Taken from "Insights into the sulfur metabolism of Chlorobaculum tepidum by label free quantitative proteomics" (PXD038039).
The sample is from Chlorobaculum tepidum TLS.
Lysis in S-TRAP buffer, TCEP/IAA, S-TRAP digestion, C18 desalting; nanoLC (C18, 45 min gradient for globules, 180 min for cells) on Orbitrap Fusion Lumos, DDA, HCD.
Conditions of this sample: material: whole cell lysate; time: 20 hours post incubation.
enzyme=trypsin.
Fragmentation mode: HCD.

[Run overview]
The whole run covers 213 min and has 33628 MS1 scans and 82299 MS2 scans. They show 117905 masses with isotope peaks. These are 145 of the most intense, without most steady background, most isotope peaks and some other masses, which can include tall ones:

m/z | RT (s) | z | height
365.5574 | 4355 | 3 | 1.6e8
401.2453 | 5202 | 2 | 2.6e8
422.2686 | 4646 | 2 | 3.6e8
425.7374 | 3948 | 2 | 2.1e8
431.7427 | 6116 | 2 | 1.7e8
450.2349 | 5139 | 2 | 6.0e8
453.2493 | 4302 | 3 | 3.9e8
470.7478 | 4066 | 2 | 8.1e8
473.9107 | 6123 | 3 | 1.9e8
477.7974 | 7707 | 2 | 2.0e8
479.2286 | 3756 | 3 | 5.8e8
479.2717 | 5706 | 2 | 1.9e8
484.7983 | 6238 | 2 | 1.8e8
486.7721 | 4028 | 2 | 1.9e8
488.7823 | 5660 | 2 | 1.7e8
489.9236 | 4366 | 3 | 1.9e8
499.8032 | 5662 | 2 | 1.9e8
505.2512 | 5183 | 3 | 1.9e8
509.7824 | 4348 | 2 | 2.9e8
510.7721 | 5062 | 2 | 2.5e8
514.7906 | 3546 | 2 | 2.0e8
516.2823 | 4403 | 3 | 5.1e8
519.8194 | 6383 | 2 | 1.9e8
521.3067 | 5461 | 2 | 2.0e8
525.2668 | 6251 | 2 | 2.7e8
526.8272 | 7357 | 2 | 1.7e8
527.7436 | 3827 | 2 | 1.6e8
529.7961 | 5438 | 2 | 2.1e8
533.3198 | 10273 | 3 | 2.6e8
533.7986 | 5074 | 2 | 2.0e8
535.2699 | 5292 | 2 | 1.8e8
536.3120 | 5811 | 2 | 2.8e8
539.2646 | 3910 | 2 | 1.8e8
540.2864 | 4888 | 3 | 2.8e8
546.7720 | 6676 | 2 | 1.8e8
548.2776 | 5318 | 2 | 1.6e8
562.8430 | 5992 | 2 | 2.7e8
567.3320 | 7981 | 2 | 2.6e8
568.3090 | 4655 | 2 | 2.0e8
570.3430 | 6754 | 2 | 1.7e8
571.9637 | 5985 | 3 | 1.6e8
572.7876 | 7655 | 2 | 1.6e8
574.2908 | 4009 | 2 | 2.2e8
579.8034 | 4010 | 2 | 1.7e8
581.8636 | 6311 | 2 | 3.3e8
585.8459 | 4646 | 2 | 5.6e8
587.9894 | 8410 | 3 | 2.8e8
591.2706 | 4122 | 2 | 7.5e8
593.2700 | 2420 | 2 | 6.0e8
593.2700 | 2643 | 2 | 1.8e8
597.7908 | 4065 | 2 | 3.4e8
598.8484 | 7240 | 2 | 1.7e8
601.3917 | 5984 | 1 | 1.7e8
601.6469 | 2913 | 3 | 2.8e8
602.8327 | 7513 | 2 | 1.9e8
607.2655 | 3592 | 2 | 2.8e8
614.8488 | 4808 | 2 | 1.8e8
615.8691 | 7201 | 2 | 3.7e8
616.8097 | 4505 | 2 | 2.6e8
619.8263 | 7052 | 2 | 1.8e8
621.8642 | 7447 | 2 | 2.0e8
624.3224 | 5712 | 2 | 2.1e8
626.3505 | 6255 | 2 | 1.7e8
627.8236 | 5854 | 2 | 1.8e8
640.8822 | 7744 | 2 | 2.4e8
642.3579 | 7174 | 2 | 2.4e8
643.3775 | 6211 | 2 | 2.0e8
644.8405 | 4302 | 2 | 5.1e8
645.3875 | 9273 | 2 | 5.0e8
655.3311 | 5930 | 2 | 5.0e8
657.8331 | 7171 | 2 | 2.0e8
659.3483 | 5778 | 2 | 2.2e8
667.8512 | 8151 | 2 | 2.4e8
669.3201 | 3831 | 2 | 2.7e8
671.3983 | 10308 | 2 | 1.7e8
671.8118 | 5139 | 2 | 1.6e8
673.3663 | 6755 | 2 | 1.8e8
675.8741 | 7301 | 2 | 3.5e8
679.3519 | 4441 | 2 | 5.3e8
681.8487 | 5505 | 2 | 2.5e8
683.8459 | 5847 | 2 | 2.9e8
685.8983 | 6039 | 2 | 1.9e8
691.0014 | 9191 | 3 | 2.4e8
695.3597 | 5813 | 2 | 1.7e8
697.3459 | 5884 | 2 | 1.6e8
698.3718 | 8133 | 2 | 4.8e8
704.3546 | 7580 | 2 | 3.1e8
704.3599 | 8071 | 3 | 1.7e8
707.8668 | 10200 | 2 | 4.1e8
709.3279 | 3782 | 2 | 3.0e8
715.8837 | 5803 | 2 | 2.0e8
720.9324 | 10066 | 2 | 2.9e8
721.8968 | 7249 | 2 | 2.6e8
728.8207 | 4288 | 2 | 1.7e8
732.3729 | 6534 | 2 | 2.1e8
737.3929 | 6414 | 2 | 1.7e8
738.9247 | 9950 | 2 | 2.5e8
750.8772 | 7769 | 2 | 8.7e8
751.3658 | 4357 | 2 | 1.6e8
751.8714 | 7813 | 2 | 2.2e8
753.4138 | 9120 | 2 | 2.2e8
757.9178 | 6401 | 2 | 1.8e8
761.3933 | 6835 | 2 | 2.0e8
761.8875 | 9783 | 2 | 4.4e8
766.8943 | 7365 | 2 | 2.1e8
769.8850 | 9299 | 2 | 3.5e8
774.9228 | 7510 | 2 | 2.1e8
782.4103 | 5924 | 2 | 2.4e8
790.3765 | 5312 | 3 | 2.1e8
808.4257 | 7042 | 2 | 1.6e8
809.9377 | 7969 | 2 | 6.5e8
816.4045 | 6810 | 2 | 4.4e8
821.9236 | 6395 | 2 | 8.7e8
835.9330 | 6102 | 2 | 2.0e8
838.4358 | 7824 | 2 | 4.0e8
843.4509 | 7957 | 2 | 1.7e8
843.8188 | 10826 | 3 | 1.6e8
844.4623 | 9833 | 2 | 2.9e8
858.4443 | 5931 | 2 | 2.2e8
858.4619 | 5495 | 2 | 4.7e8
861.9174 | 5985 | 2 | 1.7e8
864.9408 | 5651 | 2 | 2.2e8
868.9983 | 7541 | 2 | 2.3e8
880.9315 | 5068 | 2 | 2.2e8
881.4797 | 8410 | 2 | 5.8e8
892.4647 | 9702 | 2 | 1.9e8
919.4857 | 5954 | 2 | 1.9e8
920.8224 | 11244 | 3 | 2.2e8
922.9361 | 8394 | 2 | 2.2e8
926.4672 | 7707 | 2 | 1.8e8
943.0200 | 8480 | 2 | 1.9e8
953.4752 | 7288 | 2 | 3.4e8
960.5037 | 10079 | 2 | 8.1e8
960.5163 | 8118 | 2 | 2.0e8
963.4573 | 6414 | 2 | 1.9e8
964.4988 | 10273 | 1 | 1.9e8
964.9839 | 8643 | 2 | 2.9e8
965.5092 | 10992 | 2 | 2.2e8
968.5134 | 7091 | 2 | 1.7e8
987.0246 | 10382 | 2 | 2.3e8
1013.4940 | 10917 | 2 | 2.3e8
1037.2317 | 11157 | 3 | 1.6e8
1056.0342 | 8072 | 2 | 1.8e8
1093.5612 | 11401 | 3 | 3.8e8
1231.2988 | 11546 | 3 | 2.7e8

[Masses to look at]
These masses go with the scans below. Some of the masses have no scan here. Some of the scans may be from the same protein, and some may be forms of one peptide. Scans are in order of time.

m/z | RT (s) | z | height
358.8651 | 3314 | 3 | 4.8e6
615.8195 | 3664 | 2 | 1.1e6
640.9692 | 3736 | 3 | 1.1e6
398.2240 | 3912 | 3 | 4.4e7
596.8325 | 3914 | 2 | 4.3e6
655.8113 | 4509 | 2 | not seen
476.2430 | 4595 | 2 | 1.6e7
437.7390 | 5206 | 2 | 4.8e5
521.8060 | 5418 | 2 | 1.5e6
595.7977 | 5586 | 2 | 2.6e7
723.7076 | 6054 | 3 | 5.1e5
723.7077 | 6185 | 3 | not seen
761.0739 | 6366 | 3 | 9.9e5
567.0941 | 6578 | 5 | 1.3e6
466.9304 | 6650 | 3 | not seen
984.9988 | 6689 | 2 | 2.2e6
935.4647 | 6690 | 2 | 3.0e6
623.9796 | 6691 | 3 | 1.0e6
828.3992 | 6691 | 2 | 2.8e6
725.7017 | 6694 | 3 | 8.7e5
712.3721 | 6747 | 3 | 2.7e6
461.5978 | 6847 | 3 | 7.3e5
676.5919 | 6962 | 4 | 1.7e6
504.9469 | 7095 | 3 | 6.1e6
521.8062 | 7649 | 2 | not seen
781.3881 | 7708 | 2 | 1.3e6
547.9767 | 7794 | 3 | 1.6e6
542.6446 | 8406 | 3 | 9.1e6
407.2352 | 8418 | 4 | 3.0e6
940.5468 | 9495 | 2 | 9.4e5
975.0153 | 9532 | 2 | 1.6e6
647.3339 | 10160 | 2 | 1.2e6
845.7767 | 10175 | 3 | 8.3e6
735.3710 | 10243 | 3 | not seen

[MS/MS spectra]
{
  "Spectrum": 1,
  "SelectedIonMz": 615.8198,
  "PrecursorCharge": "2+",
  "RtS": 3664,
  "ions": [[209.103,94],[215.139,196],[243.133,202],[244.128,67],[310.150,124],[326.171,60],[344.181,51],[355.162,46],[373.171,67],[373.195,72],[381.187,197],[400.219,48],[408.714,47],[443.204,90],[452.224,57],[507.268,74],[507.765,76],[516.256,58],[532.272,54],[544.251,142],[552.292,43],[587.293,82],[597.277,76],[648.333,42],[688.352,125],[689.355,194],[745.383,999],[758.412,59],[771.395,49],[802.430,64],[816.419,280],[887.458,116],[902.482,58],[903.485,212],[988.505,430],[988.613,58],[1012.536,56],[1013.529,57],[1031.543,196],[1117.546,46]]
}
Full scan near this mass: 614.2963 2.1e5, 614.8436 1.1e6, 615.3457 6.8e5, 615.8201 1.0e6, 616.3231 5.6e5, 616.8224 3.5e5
Best match: IETAAPSGESLR, 0.99
Assignments: 745.383 y_7, 988.505 y_10, 816.419 y_8, 243.133 b_2, 215.139 a_2, 887.458 y_9, 373.195 y_7^2, 244.128 int TAA, 373.171 int ETAA, 326.171 b_3-H2O, 344.181 b_3, 408.714 y_8^2, 1117.546 y_11, 648.333 y_6

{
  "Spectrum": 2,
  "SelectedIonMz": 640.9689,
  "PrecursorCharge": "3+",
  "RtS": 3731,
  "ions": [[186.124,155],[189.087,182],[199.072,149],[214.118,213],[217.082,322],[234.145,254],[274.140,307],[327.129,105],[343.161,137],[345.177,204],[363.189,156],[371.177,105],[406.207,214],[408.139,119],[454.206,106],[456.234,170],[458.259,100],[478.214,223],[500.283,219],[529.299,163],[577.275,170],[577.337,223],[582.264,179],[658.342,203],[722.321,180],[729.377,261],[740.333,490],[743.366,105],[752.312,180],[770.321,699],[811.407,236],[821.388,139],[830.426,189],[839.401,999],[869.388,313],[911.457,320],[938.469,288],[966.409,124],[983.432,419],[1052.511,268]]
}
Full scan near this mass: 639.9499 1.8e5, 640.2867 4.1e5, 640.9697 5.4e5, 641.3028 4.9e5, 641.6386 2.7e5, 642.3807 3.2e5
Best match: ASASHQTGVVNVEYDESK, 0.99
Assignments: 839.401 b_9, 770.321 y_6, 740.333 b_8, 983.432 y_8, 217.082 int ES, 869.388 y_7, 938.469 b_10, 1052.511 b_11, 234.145 y_2, 811.407 a_9, 478.214 y_4, 214.118 int VN, 345.177 y_3-H2O, 189.087 int ES-CO, 722.321 b_8-H2O, 752.312 y_6-H2O, 582.264 b_6, 363.189 y_3, 186.124 int VN-CO, 199.072 int ES-H2O, 821.388 b_9-H2O, 343.161 int NVE, 966.409 y_8-NH3, 408.139 int EYD, 454.206 b_5

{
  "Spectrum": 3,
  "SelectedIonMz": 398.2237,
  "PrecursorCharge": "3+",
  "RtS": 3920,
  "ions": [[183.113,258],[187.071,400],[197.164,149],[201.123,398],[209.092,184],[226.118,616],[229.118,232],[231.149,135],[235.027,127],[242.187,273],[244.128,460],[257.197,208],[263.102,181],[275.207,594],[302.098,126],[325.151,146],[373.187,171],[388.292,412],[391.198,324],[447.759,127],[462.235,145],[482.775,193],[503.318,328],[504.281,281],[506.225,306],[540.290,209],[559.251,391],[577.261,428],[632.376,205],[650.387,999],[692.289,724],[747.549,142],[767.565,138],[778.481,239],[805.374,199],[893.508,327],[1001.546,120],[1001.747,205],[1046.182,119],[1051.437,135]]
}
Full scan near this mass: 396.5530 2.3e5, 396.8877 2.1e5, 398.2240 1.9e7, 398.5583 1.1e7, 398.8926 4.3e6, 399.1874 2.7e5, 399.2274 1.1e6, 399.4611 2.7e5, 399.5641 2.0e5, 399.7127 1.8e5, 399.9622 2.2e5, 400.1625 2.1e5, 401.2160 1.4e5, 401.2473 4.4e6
Best match: IDADKFDIKK, 0.99
Assignments: 650.387 y_5, 275.207 y_2, 388.292 y_3, 201.123 a_2, 503.318 y_4, 893.508 y_7, 391.198 int DKF, 506.225 int DKFD, 504.281 int KFDI, 778.481 y_6, 229.118 b_2, 540.290 y_9^2, 257.197 y_2-H2O, 632.376 y_5-H2O, 805.374 b_7, 482.775 y_8^2, 462.235 int ADKF, 302.098 int DAD

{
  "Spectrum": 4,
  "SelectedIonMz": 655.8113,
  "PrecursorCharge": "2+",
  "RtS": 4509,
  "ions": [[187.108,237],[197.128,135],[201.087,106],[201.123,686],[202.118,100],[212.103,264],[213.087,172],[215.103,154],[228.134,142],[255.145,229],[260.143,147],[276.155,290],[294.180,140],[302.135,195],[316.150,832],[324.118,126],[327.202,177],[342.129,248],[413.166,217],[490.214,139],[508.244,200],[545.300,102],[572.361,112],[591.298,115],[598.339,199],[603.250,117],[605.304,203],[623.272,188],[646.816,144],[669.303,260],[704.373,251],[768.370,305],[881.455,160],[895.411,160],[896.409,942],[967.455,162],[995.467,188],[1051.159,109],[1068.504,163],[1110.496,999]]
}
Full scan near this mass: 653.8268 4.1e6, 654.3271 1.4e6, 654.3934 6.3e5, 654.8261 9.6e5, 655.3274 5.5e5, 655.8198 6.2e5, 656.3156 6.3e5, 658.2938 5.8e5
Best match: TVDVSSVDTMKE, 0.99
Assignments: 1110.496 y_10, 896.409 y_8, 316.150 b_3, 201.123 b_2, 276.155 y_2, 187.108 int VS, 508.244 y_4, 302.135 int DVS, 995.467 y_9, 623.272 y_5, 215.103 int VD, 260.143 int MK

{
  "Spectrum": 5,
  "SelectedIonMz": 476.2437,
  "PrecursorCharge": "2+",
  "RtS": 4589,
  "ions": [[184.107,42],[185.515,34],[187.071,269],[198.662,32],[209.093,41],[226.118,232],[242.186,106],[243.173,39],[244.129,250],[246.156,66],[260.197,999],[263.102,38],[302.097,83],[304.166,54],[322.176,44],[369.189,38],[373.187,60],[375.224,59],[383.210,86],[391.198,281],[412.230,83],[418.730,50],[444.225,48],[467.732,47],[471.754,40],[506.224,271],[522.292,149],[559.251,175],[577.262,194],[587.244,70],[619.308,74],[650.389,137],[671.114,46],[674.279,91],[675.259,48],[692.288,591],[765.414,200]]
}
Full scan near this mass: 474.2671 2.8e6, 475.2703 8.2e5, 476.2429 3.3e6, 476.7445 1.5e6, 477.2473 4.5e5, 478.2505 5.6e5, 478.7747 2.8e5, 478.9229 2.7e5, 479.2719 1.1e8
Best match: DADKFDIK, 0.99
Assignments: 260.197 y_2, 692.288 b_6, 391.198 int DKF, 506.224 int DKFD, 187.071 b_2, 244.129 int DK, 765.414 y_6, 577.262 b_5, 559.251 b_5-H2O, 522.292 y_4, 650.389 y_5, 242.186 y_2-H2O, 674.279 b_6-H2O, 383.210 y_6^2, 302.097 b_3, 375.224 y_3, 418.730 y_7^2, 675.259 b_6-NH3, 467.732 precursor-NH3^2, 243.173 y_2-NH3, 263.102 int FD

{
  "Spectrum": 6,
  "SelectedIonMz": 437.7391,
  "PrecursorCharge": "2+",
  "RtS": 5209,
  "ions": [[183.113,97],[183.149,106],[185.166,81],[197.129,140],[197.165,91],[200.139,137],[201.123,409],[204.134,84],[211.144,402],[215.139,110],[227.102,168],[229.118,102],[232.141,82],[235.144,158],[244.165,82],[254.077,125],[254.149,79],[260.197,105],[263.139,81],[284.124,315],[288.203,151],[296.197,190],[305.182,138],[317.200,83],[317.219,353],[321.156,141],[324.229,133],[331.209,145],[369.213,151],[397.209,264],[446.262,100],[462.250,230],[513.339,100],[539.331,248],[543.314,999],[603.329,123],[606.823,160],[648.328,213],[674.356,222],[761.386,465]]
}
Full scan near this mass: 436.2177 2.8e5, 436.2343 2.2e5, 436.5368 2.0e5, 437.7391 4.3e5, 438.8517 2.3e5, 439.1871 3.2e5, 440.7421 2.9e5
Best match: LSMPEGLK, 0.99
Assignments: 543.314 y_5, 761.386 y_7, 201.123 b_2, 317.219 y_3, 284.124 int PEG, 397.209 int PEGL, 674.356 y_6, 260.197 y_2, 446.262 y_4, 183.113 b_2-H2O

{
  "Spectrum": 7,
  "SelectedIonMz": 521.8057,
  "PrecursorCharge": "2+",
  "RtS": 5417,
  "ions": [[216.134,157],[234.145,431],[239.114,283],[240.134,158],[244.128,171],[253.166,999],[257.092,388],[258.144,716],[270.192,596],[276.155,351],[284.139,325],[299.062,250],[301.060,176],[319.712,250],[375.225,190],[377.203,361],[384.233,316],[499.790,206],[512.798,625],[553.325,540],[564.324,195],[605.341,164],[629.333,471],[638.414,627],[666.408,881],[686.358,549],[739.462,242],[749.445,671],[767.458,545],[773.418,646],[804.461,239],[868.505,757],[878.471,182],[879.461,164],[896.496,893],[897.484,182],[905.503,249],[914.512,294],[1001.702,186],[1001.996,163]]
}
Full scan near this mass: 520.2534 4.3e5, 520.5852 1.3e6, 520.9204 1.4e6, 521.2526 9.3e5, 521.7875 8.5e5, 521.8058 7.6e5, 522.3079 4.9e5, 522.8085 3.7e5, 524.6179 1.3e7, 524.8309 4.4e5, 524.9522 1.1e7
Best match: LRPWLTEK, 0.98
Assignments: 253.166 b_2-NH3, 896.496 b_7, 666.408 b_5, 868.505 a_7, 258.144 y_2-H2O, 749.445 b_6-H2O, 773.418 y_6, 638.414 a_5, 512.798 precursor-H2O^2, 270.192 b_2, 767.458 b_6, 553.325 b_4, 377.203 y_3, 276.155 y_2, 284.139 int PW, 384.233 b_6^2, 739.462 a_6, 375.225 b_6-H2O^2

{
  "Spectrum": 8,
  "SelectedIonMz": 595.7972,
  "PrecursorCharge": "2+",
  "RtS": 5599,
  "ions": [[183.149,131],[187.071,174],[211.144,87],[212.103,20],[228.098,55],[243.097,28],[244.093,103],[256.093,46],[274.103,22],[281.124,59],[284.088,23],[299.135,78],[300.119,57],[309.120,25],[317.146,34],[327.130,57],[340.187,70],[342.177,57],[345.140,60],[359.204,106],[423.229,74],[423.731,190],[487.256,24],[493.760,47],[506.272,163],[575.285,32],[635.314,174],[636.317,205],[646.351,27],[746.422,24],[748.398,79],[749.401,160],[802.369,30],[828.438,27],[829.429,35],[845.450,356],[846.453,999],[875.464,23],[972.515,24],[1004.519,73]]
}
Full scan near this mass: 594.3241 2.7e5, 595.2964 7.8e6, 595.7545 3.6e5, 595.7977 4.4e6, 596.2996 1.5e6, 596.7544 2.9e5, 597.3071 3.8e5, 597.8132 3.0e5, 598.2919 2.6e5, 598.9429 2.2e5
Best match: ADGTPLEFPSR via the M+1 peak, 0.90
Assignments: 846.453 y_7 M+1, 845.450 y_7, 636.317 y_5 M+1, 423.731 y_7^2 M+1, 187.071 b_2, 635.314 y_5, 506.272 y_4, 749.401 y_6 M+1, 359.204 y_3, 244.093 b_3, 748.398 y_6, 423.229 y_7^2, 340.187 int PLE, 345.140 b_4, 327.130 b_4-H2O, 342.177 y_3-NH3, 256.093 int DGT-H2O, 317.146 a_4, 487.256 int PLEF, 274.103 int DGT

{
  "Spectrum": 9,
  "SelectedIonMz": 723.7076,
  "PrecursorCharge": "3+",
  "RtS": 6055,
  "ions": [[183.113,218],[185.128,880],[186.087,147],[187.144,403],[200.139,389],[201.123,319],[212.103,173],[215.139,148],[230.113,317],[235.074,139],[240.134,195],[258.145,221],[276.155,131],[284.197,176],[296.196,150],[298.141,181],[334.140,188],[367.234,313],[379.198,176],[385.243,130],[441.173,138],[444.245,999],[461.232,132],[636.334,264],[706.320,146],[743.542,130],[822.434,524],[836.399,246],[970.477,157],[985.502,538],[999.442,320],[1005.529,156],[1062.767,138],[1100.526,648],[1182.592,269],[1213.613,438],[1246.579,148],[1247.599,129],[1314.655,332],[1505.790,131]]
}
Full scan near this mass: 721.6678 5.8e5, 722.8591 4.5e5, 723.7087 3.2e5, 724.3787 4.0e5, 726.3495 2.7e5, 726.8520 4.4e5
Best match: unassigned

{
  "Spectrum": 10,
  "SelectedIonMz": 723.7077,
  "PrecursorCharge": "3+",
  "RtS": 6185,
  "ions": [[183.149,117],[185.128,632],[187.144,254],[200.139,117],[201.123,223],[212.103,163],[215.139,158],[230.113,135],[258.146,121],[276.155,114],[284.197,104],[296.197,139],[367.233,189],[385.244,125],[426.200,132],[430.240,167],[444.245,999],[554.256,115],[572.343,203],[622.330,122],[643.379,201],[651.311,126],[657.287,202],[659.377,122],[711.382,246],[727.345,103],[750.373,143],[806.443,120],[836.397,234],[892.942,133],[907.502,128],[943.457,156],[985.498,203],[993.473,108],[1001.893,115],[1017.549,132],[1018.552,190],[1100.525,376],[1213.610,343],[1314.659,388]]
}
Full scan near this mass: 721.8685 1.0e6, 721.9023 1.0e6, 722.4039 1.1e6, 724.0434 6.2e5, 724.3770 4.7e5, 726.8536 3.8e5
Best match: no peptide assigned

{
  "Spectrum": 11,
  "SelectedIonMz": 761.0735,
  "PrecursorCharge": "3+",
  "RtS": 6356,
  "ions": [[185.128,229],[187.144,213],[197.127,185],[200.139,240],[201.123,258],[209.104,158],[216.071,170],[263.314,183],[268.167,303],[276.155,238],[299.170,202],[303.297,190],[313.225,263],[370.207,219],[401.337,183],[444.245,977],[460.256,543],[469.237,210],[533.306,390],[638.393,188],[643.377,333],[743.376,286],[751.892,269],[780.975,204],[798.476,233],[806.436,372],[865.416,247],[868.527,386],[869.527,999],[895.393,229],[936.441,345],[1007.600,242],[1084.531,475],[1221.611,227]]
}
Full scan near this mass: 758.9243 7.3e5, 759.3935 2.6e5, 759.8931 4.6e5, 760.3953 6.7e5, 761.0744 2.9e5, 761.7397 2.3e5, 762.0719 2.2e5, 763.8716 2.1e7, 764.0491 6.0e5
Best match: KAIVTLGDGQTIDYYAKPAEK, 0.90
Assignments: 444.245 y_4, 460.256 int YAKP, 1084.531 y_9, 806.436 y_7, 643.377 y_6, 313.225 b_3, 200.139 b_2, 276.155 y_2, 798.476 b_8

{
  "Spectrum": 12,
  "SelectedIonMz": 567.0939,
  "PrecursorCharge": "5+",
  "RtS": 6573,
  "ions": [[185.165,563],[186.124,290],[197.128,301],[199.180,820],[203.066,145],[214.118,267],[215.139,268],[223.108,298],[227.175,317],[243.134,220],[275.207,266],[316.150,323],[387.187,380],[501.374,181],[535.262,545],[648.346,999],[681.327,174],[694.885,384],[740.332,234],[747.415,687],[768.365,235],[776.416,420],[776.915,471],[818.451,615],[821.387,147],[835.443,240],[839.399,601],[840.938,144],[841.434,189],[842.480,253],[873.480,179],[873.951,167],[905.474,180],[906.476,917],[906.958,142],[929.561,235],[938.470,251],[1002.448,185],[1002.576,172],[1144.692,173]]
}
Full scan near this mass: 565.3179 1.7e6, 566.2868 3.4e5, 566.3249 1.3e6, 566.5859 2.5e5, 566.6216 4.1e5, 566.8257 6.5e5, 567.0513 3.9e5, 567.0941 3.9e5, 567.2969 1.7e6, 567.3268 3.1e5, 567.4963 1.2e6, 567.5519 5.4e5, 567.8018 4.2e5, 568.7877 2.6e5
Against scan 2, this peptide measures about 910.55 Da heavier. Recurring here: that scan's b_8, b_9 and b_10. Moved by the same mass: scan 2's y_2 to 1144.692 (y_10 here).
Best match: ASASHQTGVVNVEYDESKADLELIKK, 0.90
Assignments: 839.399 b_9, 776.915 y_13^2 M+1, 776.416 y_13^2, 694.885 y_12^2, 275.207 y_2, 938.470 b_10, 929.561 y_8, 740.332 b_8, 841.434 y_14^2 M+1, 501.374 y_4, 1144.692 y_10, 821.387 b_9-H2O, 840.938 y_14^2

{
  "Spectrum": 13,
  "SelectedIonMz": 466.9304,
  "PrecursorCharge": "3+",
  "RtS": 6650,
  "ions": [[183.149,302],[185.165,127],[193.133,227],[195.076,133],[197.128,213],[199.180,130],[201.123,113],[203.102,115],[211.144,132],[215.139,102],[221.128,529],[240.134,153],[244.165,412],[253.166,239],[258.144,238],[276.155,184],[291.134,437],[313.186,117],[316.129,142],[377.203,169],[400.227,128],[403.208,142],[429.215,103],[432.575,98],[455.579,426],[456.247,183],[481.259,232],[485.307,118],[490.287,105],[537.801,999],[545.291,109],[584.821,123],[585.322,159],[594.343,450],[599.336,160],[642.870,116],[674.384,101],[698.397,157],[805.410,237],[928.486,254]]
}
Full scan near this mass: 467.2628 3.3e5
Best match: NPLLRPW[+31.9898]LTEK, 0.90
Assignments: 537.801 y_8^2, 594.343 y_9^2, 258.144 y_2-H2O, 805.410 y_6, 481.259 y_7^2, 276.155 y_2, 377.203 y_3, 403.208 y_6^2, 195.076 b_2-NH3, 642.870 y_10^2, 490.287 y_4, 429.215 int PW[+31.9898]L

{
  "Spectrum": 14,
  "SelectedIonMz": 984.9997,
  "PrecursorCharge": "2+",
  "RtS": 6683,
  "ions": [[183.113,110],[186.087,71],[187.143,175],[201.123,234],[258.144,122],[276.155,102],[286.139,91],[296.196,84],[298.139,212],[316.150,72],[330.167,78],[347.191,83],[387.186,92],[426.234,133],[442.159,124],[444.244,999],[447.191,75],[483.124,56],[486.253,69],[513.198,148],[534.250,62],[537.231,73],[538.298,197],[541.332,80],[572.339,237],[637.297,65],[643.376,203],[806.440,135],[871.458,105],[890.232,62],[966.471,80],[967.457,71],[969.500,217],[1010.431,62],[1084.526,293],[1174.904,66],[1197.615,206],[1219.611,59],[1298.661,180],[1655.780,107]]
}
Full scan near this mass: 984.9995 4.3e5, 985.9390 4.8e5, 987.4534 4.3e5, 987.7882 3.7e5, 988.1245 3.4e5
Compared with scan 11, this peptide measures about 312.21 Da lighter. Shared peaks include scan 11's y_2, y_4, y_6, y_7 and y_9. Moved by the same mass: that scan's b_8 to 486.253 (b_5 here).
Best match: VTLGDGQTIDYYAKPAEK, 0.99
Assignments: 444.244 y_4, 1084.526 y_9, 572.339 y_5, 201.123 b_2, 969.500 y_8, 298.139 int PAE, 1197.615 y_10, 643.376 y_6, 1298.661 y_11, 513.198 int DYYA, 806.440 y_7, 426.234 y_4-H2O, 442.159 int DYY, 258.144 y_2-H2O, 183.113 b_2-H2O, 1655.780 y_15, 276.155 y_2, 387.186 int TLGD, 286.139 int LGD, 296.196 b_3-H2O, 347.191 y_3, 330.167 y_3-NH3, 186.087 int GQ, 486.253 b_5, 534.250 y_9-NH3^2

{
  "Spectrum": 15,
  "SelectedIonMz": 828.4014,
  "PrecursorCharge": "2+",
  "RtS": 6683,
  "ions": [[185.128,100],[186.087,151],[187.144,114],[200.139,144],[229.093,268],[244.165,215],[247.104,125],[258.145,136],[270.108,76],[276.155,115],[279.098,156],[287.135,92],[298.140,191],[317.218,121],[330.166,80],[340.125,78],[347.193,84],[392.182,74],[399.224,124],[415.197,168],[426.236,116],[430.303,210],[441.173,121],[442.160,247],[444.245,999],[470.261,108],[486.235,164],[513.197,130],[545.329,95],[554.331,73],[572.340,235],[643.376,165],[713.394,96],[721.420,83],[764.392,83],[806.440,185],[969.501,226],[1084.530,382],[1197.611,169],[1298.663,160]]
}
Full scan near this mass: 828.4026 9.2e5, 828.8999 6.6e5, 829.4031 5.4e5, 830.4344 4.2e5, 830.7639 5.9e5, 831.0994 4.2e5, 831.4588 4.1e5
Against scan 14, this peptide measures about 313.20 Da lighter. The two peak together, so the shorter may have broken off the longer in the ion source. Recurring here: scan 14's y_4, y_5, y_6, y_7, y_8, y_9, y_10 and y_11.
Best match: GDGQTIDYYAKPAEK, 0.99
Assignments: 444.245 y_4, 1084.530 y_9, 442.160 b_5-NH3, 572.340 y_5, 969.501 y_8, 298.140 int PAE, 806.440 y_7, 1197.611 y_10, 643.376 y_6, 1298.663 y_11, 279.098 int DY, 186.087 int GQ, 200.139 int AK, 258.145 y_2-H2O, 513.197 int DYYA, 441.173 b_5-H2O, 426.236 y_4-H2O, 276.155 y_2, 287.135 int GQT, 347.193 y_3, 330.166 y_3-NH3, 340.125 b_4-H2O, 392.182 int IDY, 554.331 y_5-H2O

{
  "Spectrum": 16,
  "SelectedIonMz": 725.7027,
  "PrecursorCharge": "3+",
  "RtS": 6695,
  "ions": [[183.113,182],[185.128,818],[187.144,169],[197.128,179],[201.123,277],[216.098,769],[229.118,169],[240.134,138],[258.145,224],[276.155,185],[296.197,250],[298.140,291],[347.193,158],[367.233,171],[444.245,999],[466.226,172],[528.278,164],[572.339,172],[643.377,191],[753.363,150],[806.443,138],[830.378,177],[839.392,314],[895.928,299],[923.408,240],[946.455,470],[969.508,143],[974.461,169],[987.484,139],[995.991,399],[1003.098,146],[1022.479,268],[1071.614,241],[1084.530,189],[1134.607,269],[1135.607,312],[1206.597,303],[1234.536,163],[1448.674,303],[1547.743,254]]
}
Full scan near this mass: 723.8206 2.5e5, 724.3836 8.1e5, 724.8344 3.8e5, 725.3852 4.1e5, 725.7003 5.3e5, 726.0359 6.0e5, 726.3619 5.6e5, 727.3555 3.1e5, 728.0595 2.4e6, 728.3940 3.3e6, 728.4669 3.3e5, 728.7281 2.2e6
Against scan 11, the neutral mass is about 106.11 Da lighter. Recurring here: that scan's y_2, y_4, y_6, y_7 and y_9.
Best match: AIVTLGDGQTIDYYAKPAEK with a sodium ion in place of a proton (+21.982 Da) (unlocalised), 0.90
Assignments: 444.245 y_4, 185.128 b_2, 946.455 y_17^2, 995.991 y_18^2, 839.392 y_15^2, 1206.597 b_12, 895.928 y_16^2, 298.140 int PAE, 201.123 int VT, 258.145 y_2-H2O, 643.377 y_6, 1084.530 y_9, 276.155 y_2, 183.113 int VT-H2O, 830.378 y_15-H2O^2, 572.339 y_5, 367.233 b_4-H2O, 229.118 int ID, 347.193 y_3, 969.508 y_8, 987.484 y_18-NH3^2, 806.443 y_7

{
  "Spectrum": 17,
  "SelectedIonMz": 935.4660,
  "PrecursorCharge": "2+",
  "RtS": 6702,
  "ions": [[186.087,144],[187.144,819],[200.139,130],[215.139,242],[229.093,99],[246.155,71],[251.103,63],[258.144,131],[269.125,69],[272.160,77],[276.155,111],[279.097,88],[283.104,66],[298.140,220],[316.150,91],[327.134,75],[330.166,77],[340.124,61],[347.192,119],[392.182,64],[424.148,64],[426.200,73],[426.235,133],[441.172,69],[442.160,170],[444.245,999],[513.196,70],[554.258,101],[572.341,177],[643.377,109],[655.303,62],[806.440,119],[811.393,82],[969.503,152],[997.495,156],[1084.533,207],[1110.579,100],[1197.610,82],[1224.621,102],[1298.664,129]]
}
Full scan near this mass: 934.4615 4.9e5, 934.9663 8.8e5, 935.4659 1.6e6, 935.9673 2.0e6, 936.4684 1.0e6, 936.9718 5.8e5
Relative to scan 14, this peptide measures about 99.07 Da lighter. The two peak together, so the shorter may have broken off the longer in the ion source. The peaks in common include scan 14's y_4, y_5, y_6, y_7, y_8, y_9, y_10 and y_11.
Best match: TLGDGQTIDYYAKPAEK, 0.99
Assignments: 444.245 y_4, 187.144 a_2, 215.139 b_2, 298.140 int PAE, 1084.533 y_9, 572.341 y_5, 442.160 int DYY, 969.503 y_8, 186.087 int GQ, 426.235 y_4-H2O, 258.144 y_2-H2O, 200.139 int AK, 1298.664 y_11, 347.192 y_3, 806.440 y_7, 276.155 y_2, 643.377 y_6, 554.258 b_6-H2O, 279.097 int DY, 1197.610 y_10, 272.160 b_3, 330.166 y_3-NH3, 327.134 int YY, 426.200 b_5-H2O, 513.196 int DYYA, 392.182 int IDY, 251.103 int DY-CO, 655.303 b_7-H2O

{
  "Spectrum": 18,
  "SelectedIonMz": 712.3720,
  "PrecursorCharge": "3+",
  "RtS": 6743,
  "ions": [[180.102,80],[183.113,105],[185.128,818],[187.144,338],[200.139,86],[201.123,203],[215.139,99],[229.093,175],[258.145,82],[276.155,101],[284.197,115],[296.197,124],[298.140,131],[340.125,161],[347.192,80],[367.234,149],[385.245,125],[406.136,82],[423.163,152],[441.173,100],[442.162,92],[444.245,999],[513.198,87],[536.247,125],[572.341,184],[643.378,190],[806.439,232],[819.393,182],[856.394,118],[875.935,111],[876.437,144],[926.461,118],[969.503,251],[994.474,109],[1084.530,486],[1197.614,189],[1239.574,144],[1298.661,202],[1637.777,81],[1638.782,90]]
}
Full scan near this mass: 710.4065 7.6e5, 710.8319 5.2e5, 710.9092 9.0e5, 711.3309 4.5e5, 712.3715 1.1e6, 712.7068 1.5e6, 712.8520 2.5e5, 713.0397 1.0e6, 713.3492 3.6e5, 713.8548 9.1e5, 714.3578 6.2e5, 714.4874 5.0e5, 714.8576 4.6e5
Compared with scan 16, the neutral mass is about 39.99 Da lighter. Shared peaks include scan 16's y_2, y_3, y_4, y_5, y_6, y_7, y_8 and y_9. Moved by the same mass, divided by the ion's charge: scan 16's y_15^2 to 819.393, y_16^2 to 875.935, y_17^2 to 926.461.
Best match: AIVTLGD[-18.0106]GQTIDYYAKPAEK, 0.80
Assignments: 444.245 y_4, 185.128 b_2, 1084.530 y_9, 187.144 int TL-CO, 969.503 y_8, 806.439 y_7, 201.123 int VT, 1298.661 y_11, 643.378 y_6, 1197.614 y_10, 572.341 y_5, 819.393 y_15^2, 340.125 int GD[-18.0106]GQ, 367.234 b_4-H2O, 876.437 y_16^2 M+1, 298.140 int PAE, 385.245 b_4, 926.461 y_17^2, 284.197 b_3, 875.935 y_16^2, 183.113 int VT-H2O, 276.155 y_2, 215.139 int TL, 442.162 int DYY, 1638.782 y_15 M+1, 513.198 int DYYA, 200.139 int AK, 258.145 y_2-H2O, 1637.777 y_15, 347.192 y_3

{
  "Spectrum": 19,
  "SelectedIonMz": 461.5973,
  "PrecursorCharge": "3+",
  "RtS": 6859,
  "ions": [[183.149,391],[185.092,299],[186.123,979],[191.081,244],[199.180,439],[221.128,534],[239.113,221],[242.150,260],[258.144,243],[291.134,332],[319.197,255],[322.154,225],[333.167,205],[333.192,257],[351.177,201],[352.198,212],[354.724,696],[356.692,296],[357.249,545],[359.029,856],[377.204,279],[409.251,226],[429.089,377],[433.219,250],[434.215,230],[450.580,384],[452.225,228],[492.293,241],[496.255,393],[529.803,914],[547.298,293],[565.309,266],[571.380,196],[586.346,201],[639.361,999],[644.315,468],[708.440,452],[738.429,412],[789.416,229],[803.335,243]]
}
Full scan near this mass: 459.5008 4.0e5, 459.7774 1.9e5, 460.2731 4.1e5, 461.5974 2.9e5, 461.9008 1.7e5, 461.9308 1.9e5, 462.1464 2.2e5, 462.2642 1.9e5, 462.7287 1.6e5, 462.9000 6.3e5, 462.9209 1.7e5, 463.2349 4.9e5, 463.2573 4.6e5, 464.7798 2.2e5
Best match: NPLLRPW[+15.9949]LTEK, 0.35
Assignments: 529.803 y_8^2, 377.204 y_3, 258.144 y_2-H2O, 789.416 y_6, 586.346 y_9^2

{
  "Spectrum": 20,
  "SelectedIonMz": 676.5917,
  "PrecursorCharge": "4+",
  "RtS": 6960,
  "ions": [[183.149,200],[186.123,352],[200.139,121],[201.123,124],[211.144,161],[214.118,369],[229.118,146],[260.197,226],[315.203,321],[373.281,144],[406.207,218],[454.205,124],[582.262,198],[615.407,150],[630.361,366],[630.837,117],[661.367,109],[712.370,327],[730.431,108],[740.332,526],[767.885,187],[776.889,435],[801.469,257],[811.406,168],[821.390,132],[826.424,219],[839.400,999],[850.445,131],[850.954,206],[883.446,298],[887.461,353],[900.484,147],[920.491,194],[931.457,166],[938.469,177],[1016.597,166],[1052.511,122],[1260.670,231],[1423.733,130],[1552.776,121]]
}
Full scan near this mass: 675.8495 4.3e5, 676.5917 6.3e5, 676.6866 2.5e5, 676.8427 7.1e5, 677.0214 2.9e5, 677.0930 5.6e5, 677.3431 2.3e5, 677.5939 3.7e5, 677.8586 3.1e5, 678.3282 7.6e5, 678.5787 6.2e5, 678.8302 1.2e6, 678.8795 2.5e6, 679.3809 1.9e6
Compared with scan 12, this peptide measures about 128.10 Da lighter. Recurring here: scan 12's b_8, b_9 and b_10. Moved by the same mass, divided by the ion's charge: scan 12's y_4 to 373.281 (y_3 here), y_8 to 801.469 (y_7 here), y_10 to 1016.597 (y_9 here), y_12^2 to 630.837 (y_11^2 here), y_13^2 to 712.370 (y_12^2 here).
Best match: ASASHQTGVVNVEYDESKADLELIK, 0.99
Assignments: 839.400 b_9, 740.332 b_8, 776.889 y_13^2, 214.118 int VN, 186.123 int VN-CO, 712.370 y_12^2, 883.446 y_15^2, 801.469 y_7, 1260.670 y_11, 260.197 y_2, 826.424 y_14^2, 582.262 b_6, 767.885 y_13-H2O^2, 938.469 b_10, 811.406 a_9, 1016.597 y_9, 615.407 y_5, 229.118 int VE, 373.281 y_3, 821.390 b_9-H2O, 1423.733 y_12, 201.123 int VE-CO, 454.205 b_5, 1052.511 b_11, 200.139 int KA, 1552.776 y_13, 630.837 y_11^2, 730.431 y_6

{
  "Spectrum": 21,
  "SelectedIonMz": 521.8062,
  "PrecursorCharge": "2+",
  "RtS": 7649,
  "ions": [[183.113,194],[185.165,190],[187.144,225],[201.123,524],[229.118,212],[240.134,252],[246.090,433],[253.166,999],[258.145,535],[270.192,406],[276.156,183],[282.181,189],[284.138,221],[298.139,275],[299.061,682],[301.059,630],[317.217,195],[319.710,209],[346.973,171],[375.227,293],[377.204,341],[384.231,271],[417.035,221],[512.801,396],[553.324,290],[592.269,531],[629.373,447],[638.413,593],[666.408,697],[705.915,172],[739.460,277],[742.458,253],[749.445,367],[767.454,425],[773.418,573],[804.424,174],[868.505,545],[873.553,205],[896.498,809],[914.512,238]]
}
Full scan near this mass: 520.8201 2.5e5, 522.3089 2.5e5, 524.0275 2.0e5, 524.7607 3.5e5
Same precursor as scan 7, but 37 min later. Shared peaks include that scan's b_4, b_5, b_6, b_6^2, b_7, y_2, y_3 and y_6.
Best match: LRPWLTEK, 0.98
Assignments: 253.166 b_2-NH3, 896.498 b_7, 666.408 b_5, 638.413 a_5, 773.418 y_6, 868.505 a_7, 258.145 y_2-H2O, 767.454 b_6, 270.192 b_2, 512.801 precursor-H2O^2, 749.445 b_6-H2O, 377.204 y_3, 375.227 b_6-H2O^2, 553.324 b_4, 739.460 a_6, 384.231 b_6^2, 284.138 int PW, 276.156 y_2

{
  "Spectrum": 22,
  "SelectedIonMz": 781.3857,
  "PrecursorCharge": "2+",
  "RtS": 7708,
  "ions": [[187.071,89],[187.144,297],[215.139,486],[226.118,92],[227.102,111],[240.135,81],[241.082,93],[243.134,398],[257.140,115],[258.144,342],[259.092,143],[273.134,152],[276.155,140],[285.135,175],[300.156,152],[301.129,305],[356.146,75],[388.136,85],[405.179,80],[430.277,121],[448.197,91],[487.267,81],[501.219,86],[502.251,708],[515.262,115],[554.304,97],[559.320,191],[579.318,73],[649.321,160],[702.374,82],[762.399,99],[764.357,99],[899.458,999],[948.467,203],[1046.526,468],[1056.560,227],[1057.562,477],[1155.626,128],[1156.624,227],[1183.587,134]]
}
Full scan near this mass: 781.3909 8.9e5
Best match: IEEELGELFPEEK, 0.99
Assignments: 502.251 y_4, 215.139 a_2, 243.134 b_2, 258.144 y_2-H2O, 948.467 y_8, 649.321 y_5, 300.156 int ELG, 276.155 y_2, 762.399 y_6, 501.219 b_4, 388.136 int EEE, 356.146 int PEE
Probable co-eluting peptide: SGLM[+15.9949]VGGGAIFGPQPR [z=2] - 405.179 b_4, 554.304 y_5, 1056.560 y_11, 1155.626 y_12

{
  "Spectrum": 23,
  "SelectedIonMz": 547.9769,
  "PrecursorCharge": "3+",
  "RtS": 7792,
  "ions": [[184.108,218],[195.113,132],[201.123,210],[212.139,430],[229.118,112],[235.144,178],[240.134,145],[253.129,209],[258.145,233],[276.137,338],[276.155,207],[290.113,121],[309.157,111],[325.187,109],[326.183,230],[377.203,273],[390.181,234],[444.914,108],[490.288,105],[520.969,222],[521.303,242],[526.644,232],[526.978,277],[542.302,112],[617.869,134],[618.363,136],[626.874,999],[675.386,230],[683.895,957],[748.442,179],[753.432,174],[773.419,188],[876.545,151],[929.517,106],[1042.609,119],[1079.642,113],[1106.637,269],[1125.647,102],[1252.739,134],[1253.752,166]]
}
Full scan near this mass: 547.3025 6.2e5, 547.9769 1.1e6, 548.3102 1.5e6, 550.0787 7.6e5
Against scan 21, the neutral mass is about 599.31 Da heavier. Recurring here: that scan's y_2, y_3 and y_6.
Best match: M[+15.9949]KNPLLRPWLTEK, 0.99
Assignments: 626.874 y_10^2, 212.139 b_2-CH4SO, 276.137 b_2, 526.978 precursor-CH4SO^3 M+1, 377.203 y_3, 390.181 b_3, 258.145 y_2-H2O, 526.644 precursor-CH4SO^3, 326.183 b_3-CH4SO, 276.155 y_2, 773.419 y_6, 1253.752 y_10 M+1, 618.363 y_10-NH3^2, 617.869 y_10-H2O^2, 1252.739 y_10, 1042.609 y_8, 542.302 precursor-NH3^3, 325.187 int NPL, 929.517 y_7, 490.288 y_4

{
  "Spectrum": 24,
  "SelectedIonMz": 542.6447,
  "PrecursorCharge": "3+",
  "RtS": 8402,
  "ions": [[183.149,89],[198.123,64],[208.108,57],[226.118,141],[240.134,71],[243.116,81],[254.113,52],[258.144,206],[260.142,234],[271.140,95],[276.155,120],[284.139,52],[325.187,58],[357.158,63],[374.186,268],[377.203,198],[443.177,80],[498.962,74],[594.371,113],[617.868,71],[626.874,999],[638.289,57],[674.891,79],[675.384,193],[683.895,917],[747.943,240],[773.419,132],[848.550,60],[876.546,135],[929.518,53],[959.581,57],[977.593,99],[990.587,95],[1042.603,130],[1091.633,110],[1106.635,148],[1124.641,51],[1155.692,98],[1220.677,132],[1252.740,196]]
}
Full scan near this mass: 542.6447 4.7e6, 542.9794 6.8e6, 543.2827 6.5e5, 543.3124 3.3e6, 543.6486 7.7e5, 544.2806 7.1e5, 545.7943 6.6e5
Relative to scan 23, this peptide measures about 16.00 Da lighter. The peaks in common include that scan's y_2, y_3, y_6, y_7, y_8, y_10 and y_10^2. Moved by the same mass: scan 23's b_2 to 260.142, b_3 to 374.186.
Best match: MKNPLLRPWLTEK, 0.99
Assignments: 626.874 y_10^2, 683.895 y_11^2, 374.186 b_3, 747.943 y_12^2, 260.142 b_2, 258.144 y_2-H2O, 377.203 y_3, 1252.740 y_10, 675.384 y_11-NH3^2, 773.419 y_6, 1042.603 y_8, 276.155 y_2, 1155.692 y_9, 243.116 b_2-NH3, 674.891 y_11-H2O^2, 498.962 y_12^3, 617.868 y_10-H2O^2, 357.158 b_3-NH3, 325.187 int NPL, 929.518 y_7, 284.139 int PW

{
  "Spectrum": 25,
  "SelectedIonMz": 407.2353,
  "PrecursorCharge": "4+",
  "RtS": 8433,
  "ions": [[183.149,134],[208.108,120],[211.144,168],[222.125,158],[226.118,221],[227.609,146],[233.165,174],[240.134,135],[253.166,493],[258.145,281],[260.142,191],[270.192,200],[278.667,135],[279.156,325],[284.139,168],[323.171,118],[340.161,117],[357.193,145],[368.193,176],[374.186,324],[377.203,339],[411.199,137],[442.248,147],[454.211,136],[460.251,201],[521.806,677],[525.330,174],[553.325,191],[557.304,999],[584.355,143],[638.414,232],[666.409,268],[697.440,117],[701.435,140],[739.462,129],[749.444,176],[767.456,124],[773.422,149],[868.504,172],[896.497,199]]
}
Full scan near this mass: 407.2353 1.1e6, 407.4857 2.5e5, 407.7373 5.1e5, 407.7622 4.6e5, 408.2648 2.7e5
The same neutral mass as scan 24, in a different charge state. Recurring here: that scan's b_2, b_3, y_3 and y_6.
Best match: MKNPLLRPWLTEK, 0.90
Assignments: 521.806 y_8^2, 377.203 y_3, 374.186 b_3, 258.145 y_2-H2O, 260.142 b_2, 553.325 int LRPW, 773.422 y_6, 227.609 b_4-NH3^2, 454.211 b_4-NH3

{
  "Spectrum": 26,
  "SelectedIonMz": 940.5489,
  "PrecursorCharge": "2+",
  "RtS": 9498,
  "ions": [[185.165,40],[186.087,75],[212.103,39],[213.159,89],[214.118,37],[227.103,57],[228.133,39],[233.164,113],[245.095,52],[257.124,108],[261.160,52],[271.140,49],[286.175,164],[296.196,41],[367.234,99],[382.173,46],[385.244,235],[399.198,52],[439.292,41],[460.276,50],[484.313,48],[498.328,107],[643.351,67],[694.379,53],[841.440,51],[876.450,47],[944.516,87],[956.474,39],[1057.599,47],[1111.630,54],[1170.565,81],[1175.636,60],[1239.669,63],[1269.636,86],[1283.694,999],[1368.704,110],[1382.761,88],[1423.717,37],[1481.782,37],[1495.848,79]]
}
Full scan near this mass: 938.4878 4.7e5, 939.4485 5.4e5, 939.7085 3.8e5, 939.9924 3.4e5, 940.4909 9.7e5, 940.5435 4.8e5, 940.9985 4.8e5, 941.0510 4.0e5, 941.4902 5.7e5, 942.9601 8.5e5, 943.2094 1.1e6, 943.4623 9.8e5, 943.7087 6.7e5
Best match: TAIVLVPEISLTPQTAAR, 0.90
Assignments: 1283.694 y_12, 385.244 b_4, 286.175 b_3, 498.328 b_5, 367.234 b_4-H2O, 213.159 int IV, 1382.761 y_13, 944.516 y_9, 1495.848 y_14, 643.351 y_6, 227.103 int PE, 1057.599 y_10, 185.165 int IV-CO
Probable co-eluting peptide: AAAGQIVVVDDFSFEAIK [z=2] - 214.118 b_3, 271.140 b_4, 399.198 b_5, 460.276 y_4, 694.379 y_6, 841.440 y_7, 956.474 y_8, 1170.565 y_10, 1269.636 y_11, 1368.704 y_12, 1481.782 y_13

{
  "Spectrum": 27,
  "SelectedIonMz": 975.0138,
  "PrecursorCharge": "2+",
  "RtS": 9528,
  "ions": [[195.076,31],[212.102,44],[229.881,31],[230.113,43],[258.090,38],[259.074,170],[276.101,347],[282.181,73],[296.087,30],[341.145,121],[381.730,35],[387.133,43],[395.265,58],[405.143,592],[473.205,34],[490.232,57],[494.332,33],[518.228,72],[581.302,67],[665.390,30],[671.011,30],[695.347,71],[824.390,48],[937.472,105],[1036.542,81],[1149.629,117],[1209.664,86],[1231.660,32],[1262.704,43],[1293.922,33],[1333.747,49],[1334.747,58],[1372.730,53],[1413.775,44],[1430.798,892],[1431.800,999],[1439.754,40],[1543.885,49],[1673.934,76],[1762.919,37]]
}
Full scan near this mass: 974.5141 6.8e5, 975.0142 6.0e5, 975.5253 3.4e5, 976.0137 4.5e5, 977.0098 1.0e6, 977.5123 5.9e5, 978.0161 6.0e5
Best match: no confident match
Several fragments fit a peptide of similar m/z: M[+15.9949]QEIPAILVLENGSVYR [z=2] - 276.101 b_2, 405.143 b_3, 518.228 b_4, 581.302 y_5, 695.347 y_6, 824.390 y_7, 937.472 y_8, 1036.542 y_9, 1149.629 y_10, 1262.704 y_11, 1333.747 y_12, 1430.798 y_13, 1543.885 y_14

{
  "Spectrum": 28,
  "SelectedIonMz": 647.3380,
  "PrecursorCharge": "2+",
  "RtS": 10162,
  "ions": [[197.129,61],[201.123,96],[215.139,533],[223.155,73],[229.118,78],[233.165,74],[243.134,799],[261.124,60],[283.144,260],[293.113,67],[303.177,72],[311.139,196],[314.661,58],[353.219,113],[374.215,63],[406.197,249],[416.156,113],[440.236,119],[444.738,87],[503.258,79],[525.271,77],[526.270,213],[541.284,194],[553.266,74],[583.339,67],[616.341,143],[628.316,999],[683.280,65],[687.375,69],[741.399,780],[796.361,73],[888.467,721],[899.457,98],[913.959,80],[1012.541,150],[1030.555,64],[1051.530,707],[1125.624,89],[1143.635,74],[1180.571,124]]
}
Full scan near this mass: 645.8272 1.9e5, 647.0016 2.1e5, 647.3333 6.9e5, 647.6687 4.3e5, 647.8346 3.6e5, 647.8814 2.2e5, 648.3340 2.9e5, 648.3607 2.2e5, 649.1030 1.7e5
Best match: ELYSAIAELER, 0.50 / LEYSAIAELER, 0.10
Assignments (first sequence): 243.134 b_2, 888.467 y_8, 1051.530 y_9, 215.139 a_2, 406.197 b_3, 526.270 y_9^2, 444.738 y_8^2

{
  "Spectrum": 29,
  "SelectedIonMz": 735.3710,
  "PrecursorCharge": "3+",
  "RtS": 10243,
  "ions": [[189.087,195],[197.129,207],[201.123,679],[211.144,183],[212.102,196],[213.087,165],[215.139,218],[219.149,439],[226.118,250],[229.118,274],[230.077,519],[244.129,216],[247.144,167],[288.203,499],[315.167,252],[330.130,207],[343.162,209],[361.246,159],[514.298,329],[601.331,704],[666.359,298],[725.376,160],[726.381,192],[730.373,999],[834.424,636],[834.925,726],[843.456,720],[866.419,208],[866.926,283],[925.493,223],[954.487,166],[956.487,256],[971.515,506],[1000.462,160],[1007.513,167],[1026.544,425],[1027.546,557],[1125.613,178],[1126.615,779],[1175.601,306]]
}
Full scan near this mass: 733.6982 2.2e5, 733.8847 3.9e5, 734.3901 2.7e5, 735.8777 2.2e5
Best match: STVDDVVELAGFQLESPELR, 0.90
Assignments: 730.373 y_6, 843.456 y_7, 601.331 y_5, 971.515 y_8, 288.203 y_2, 514.298 y_4, 1175.601 y_10, 330.130 int VDD, 189.087 b_2, 954.487 y_8-NH3

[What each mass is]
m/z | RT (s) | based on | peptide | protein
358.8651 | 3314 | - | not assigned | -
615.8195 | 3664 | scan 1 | IETAAPSGESLR | priA
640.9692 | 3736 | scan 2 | ASASHQTGVVNVEYDESK | Heavy-metal-associated domain family protein (Q8KBF2)
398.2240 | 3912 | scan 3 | IDADKFDIKK | rplW
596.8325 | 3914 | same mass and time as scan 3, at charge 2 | IDADKFDIKK | rplW
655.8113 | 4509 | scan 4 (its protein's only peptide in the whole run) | TVDVSSVDTMKE | nuoK (rests on one peptide)
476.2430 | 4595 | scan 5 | DADKFDIK | rplW
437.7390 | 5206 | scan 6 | LSMPEGLK | priA
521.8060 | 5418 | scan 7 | LRPWLTEK | rplW
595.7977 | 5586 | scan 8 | ADGTPLEFPSR via the M+1 peak | Heterodisulfide reductase, subunit A/hydrogenase, delta subunit, putative (Q8KE25)
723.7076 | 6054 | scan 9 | not assigned | -
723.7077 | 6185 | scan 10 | not assigned | -
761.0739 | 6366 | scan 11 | KAIVTLGDGQTIDYYAKPAEK | rplW
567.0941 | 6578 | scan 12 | ASASHQTGVVNVEYDESKADLELIKK | Heavy-metal-associated domain family protein (Q8KBF2)
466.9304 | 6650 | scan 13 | NPLLRPW[+31.9898]LTEK | rplW
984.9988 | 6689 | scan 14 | VTLGDGQTIDYYAKPAEK | rplW
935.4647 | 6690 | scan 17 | TLGDGQTIDYYAKPAEK | rplW
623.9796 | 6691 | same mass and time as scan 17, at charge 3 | TLGDGQTIDYYAKPAEK | rplW
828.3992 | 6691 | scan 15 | GDGQTIDYYAKPAEK | rplW
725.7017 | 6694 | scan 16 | AIVTLGDGQTIDYYAKPAEK with a sodium ion in place of a proton (+21.982 Da) (unlocalised) | rplW
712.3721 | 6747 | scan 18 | AIVTLGD[-18.0106]GQTIDYYAKPAEK (uncertain) | rplW, if the peptide is right
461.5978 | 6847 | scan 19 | NPLLRPW[+15.9949]LTEK (only a guess) | rplW, if the peptide is right
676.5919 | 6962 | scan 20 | ASASHQTGVVNVEYDESKADLELIK | Heavy-metal-associated domain family protein (Q8KBF2)
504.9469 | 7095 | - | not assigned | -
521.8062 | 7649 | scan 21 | LRPWLTEK | rplW
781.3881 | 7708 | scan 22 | IEEELGELFPEEK | priA
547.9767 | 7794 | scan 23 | M[+15.9949]KNPLLRPWLTEK | rplW
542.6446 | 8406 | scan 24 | MKNPLLRPWLTEK | rplW
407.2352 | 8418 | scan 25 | MKNPLLRPWLTEK | rplW
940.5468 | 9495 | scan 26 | TAIVLVPEISLTPQTAAR | priA
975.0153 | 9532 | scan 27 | not assigned | -
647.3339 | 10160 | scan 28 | ELYSAIAELER (uncertain) | priA, if the peptide is right
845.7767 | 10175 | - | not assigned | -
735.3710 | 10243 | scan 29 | STVDDVVELAGFQLESPELR | priA

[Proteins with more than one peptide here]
- Scans 1, 6, 22, 26 and 29: 5 peptides of Replication restart protein PriA (priA, Q8KD67). These scans cover residues 20-27, 111-130, 253-264, 325-342 and 573-585 of its 811 residues. Scan 28 may belong here too.
- Scans 2, 12 and 20: 3 peptides of Heavy-metal-associated domain family protein (CT1835, Q8KBF2). These scans cover residues 32-57 of its 68 residues.
- Scans 3, 5, 7, 11, 13, 14, 15, 16, 17, 21, 23, 24 and 25: 10 peptides of Large ribosomal subunit protein uL23 (rplW, Q8KAH4). These scans cover residues 1-13, 30-39 and 80-100 of its 103 residues. Scans 18 and 19 may belong here too.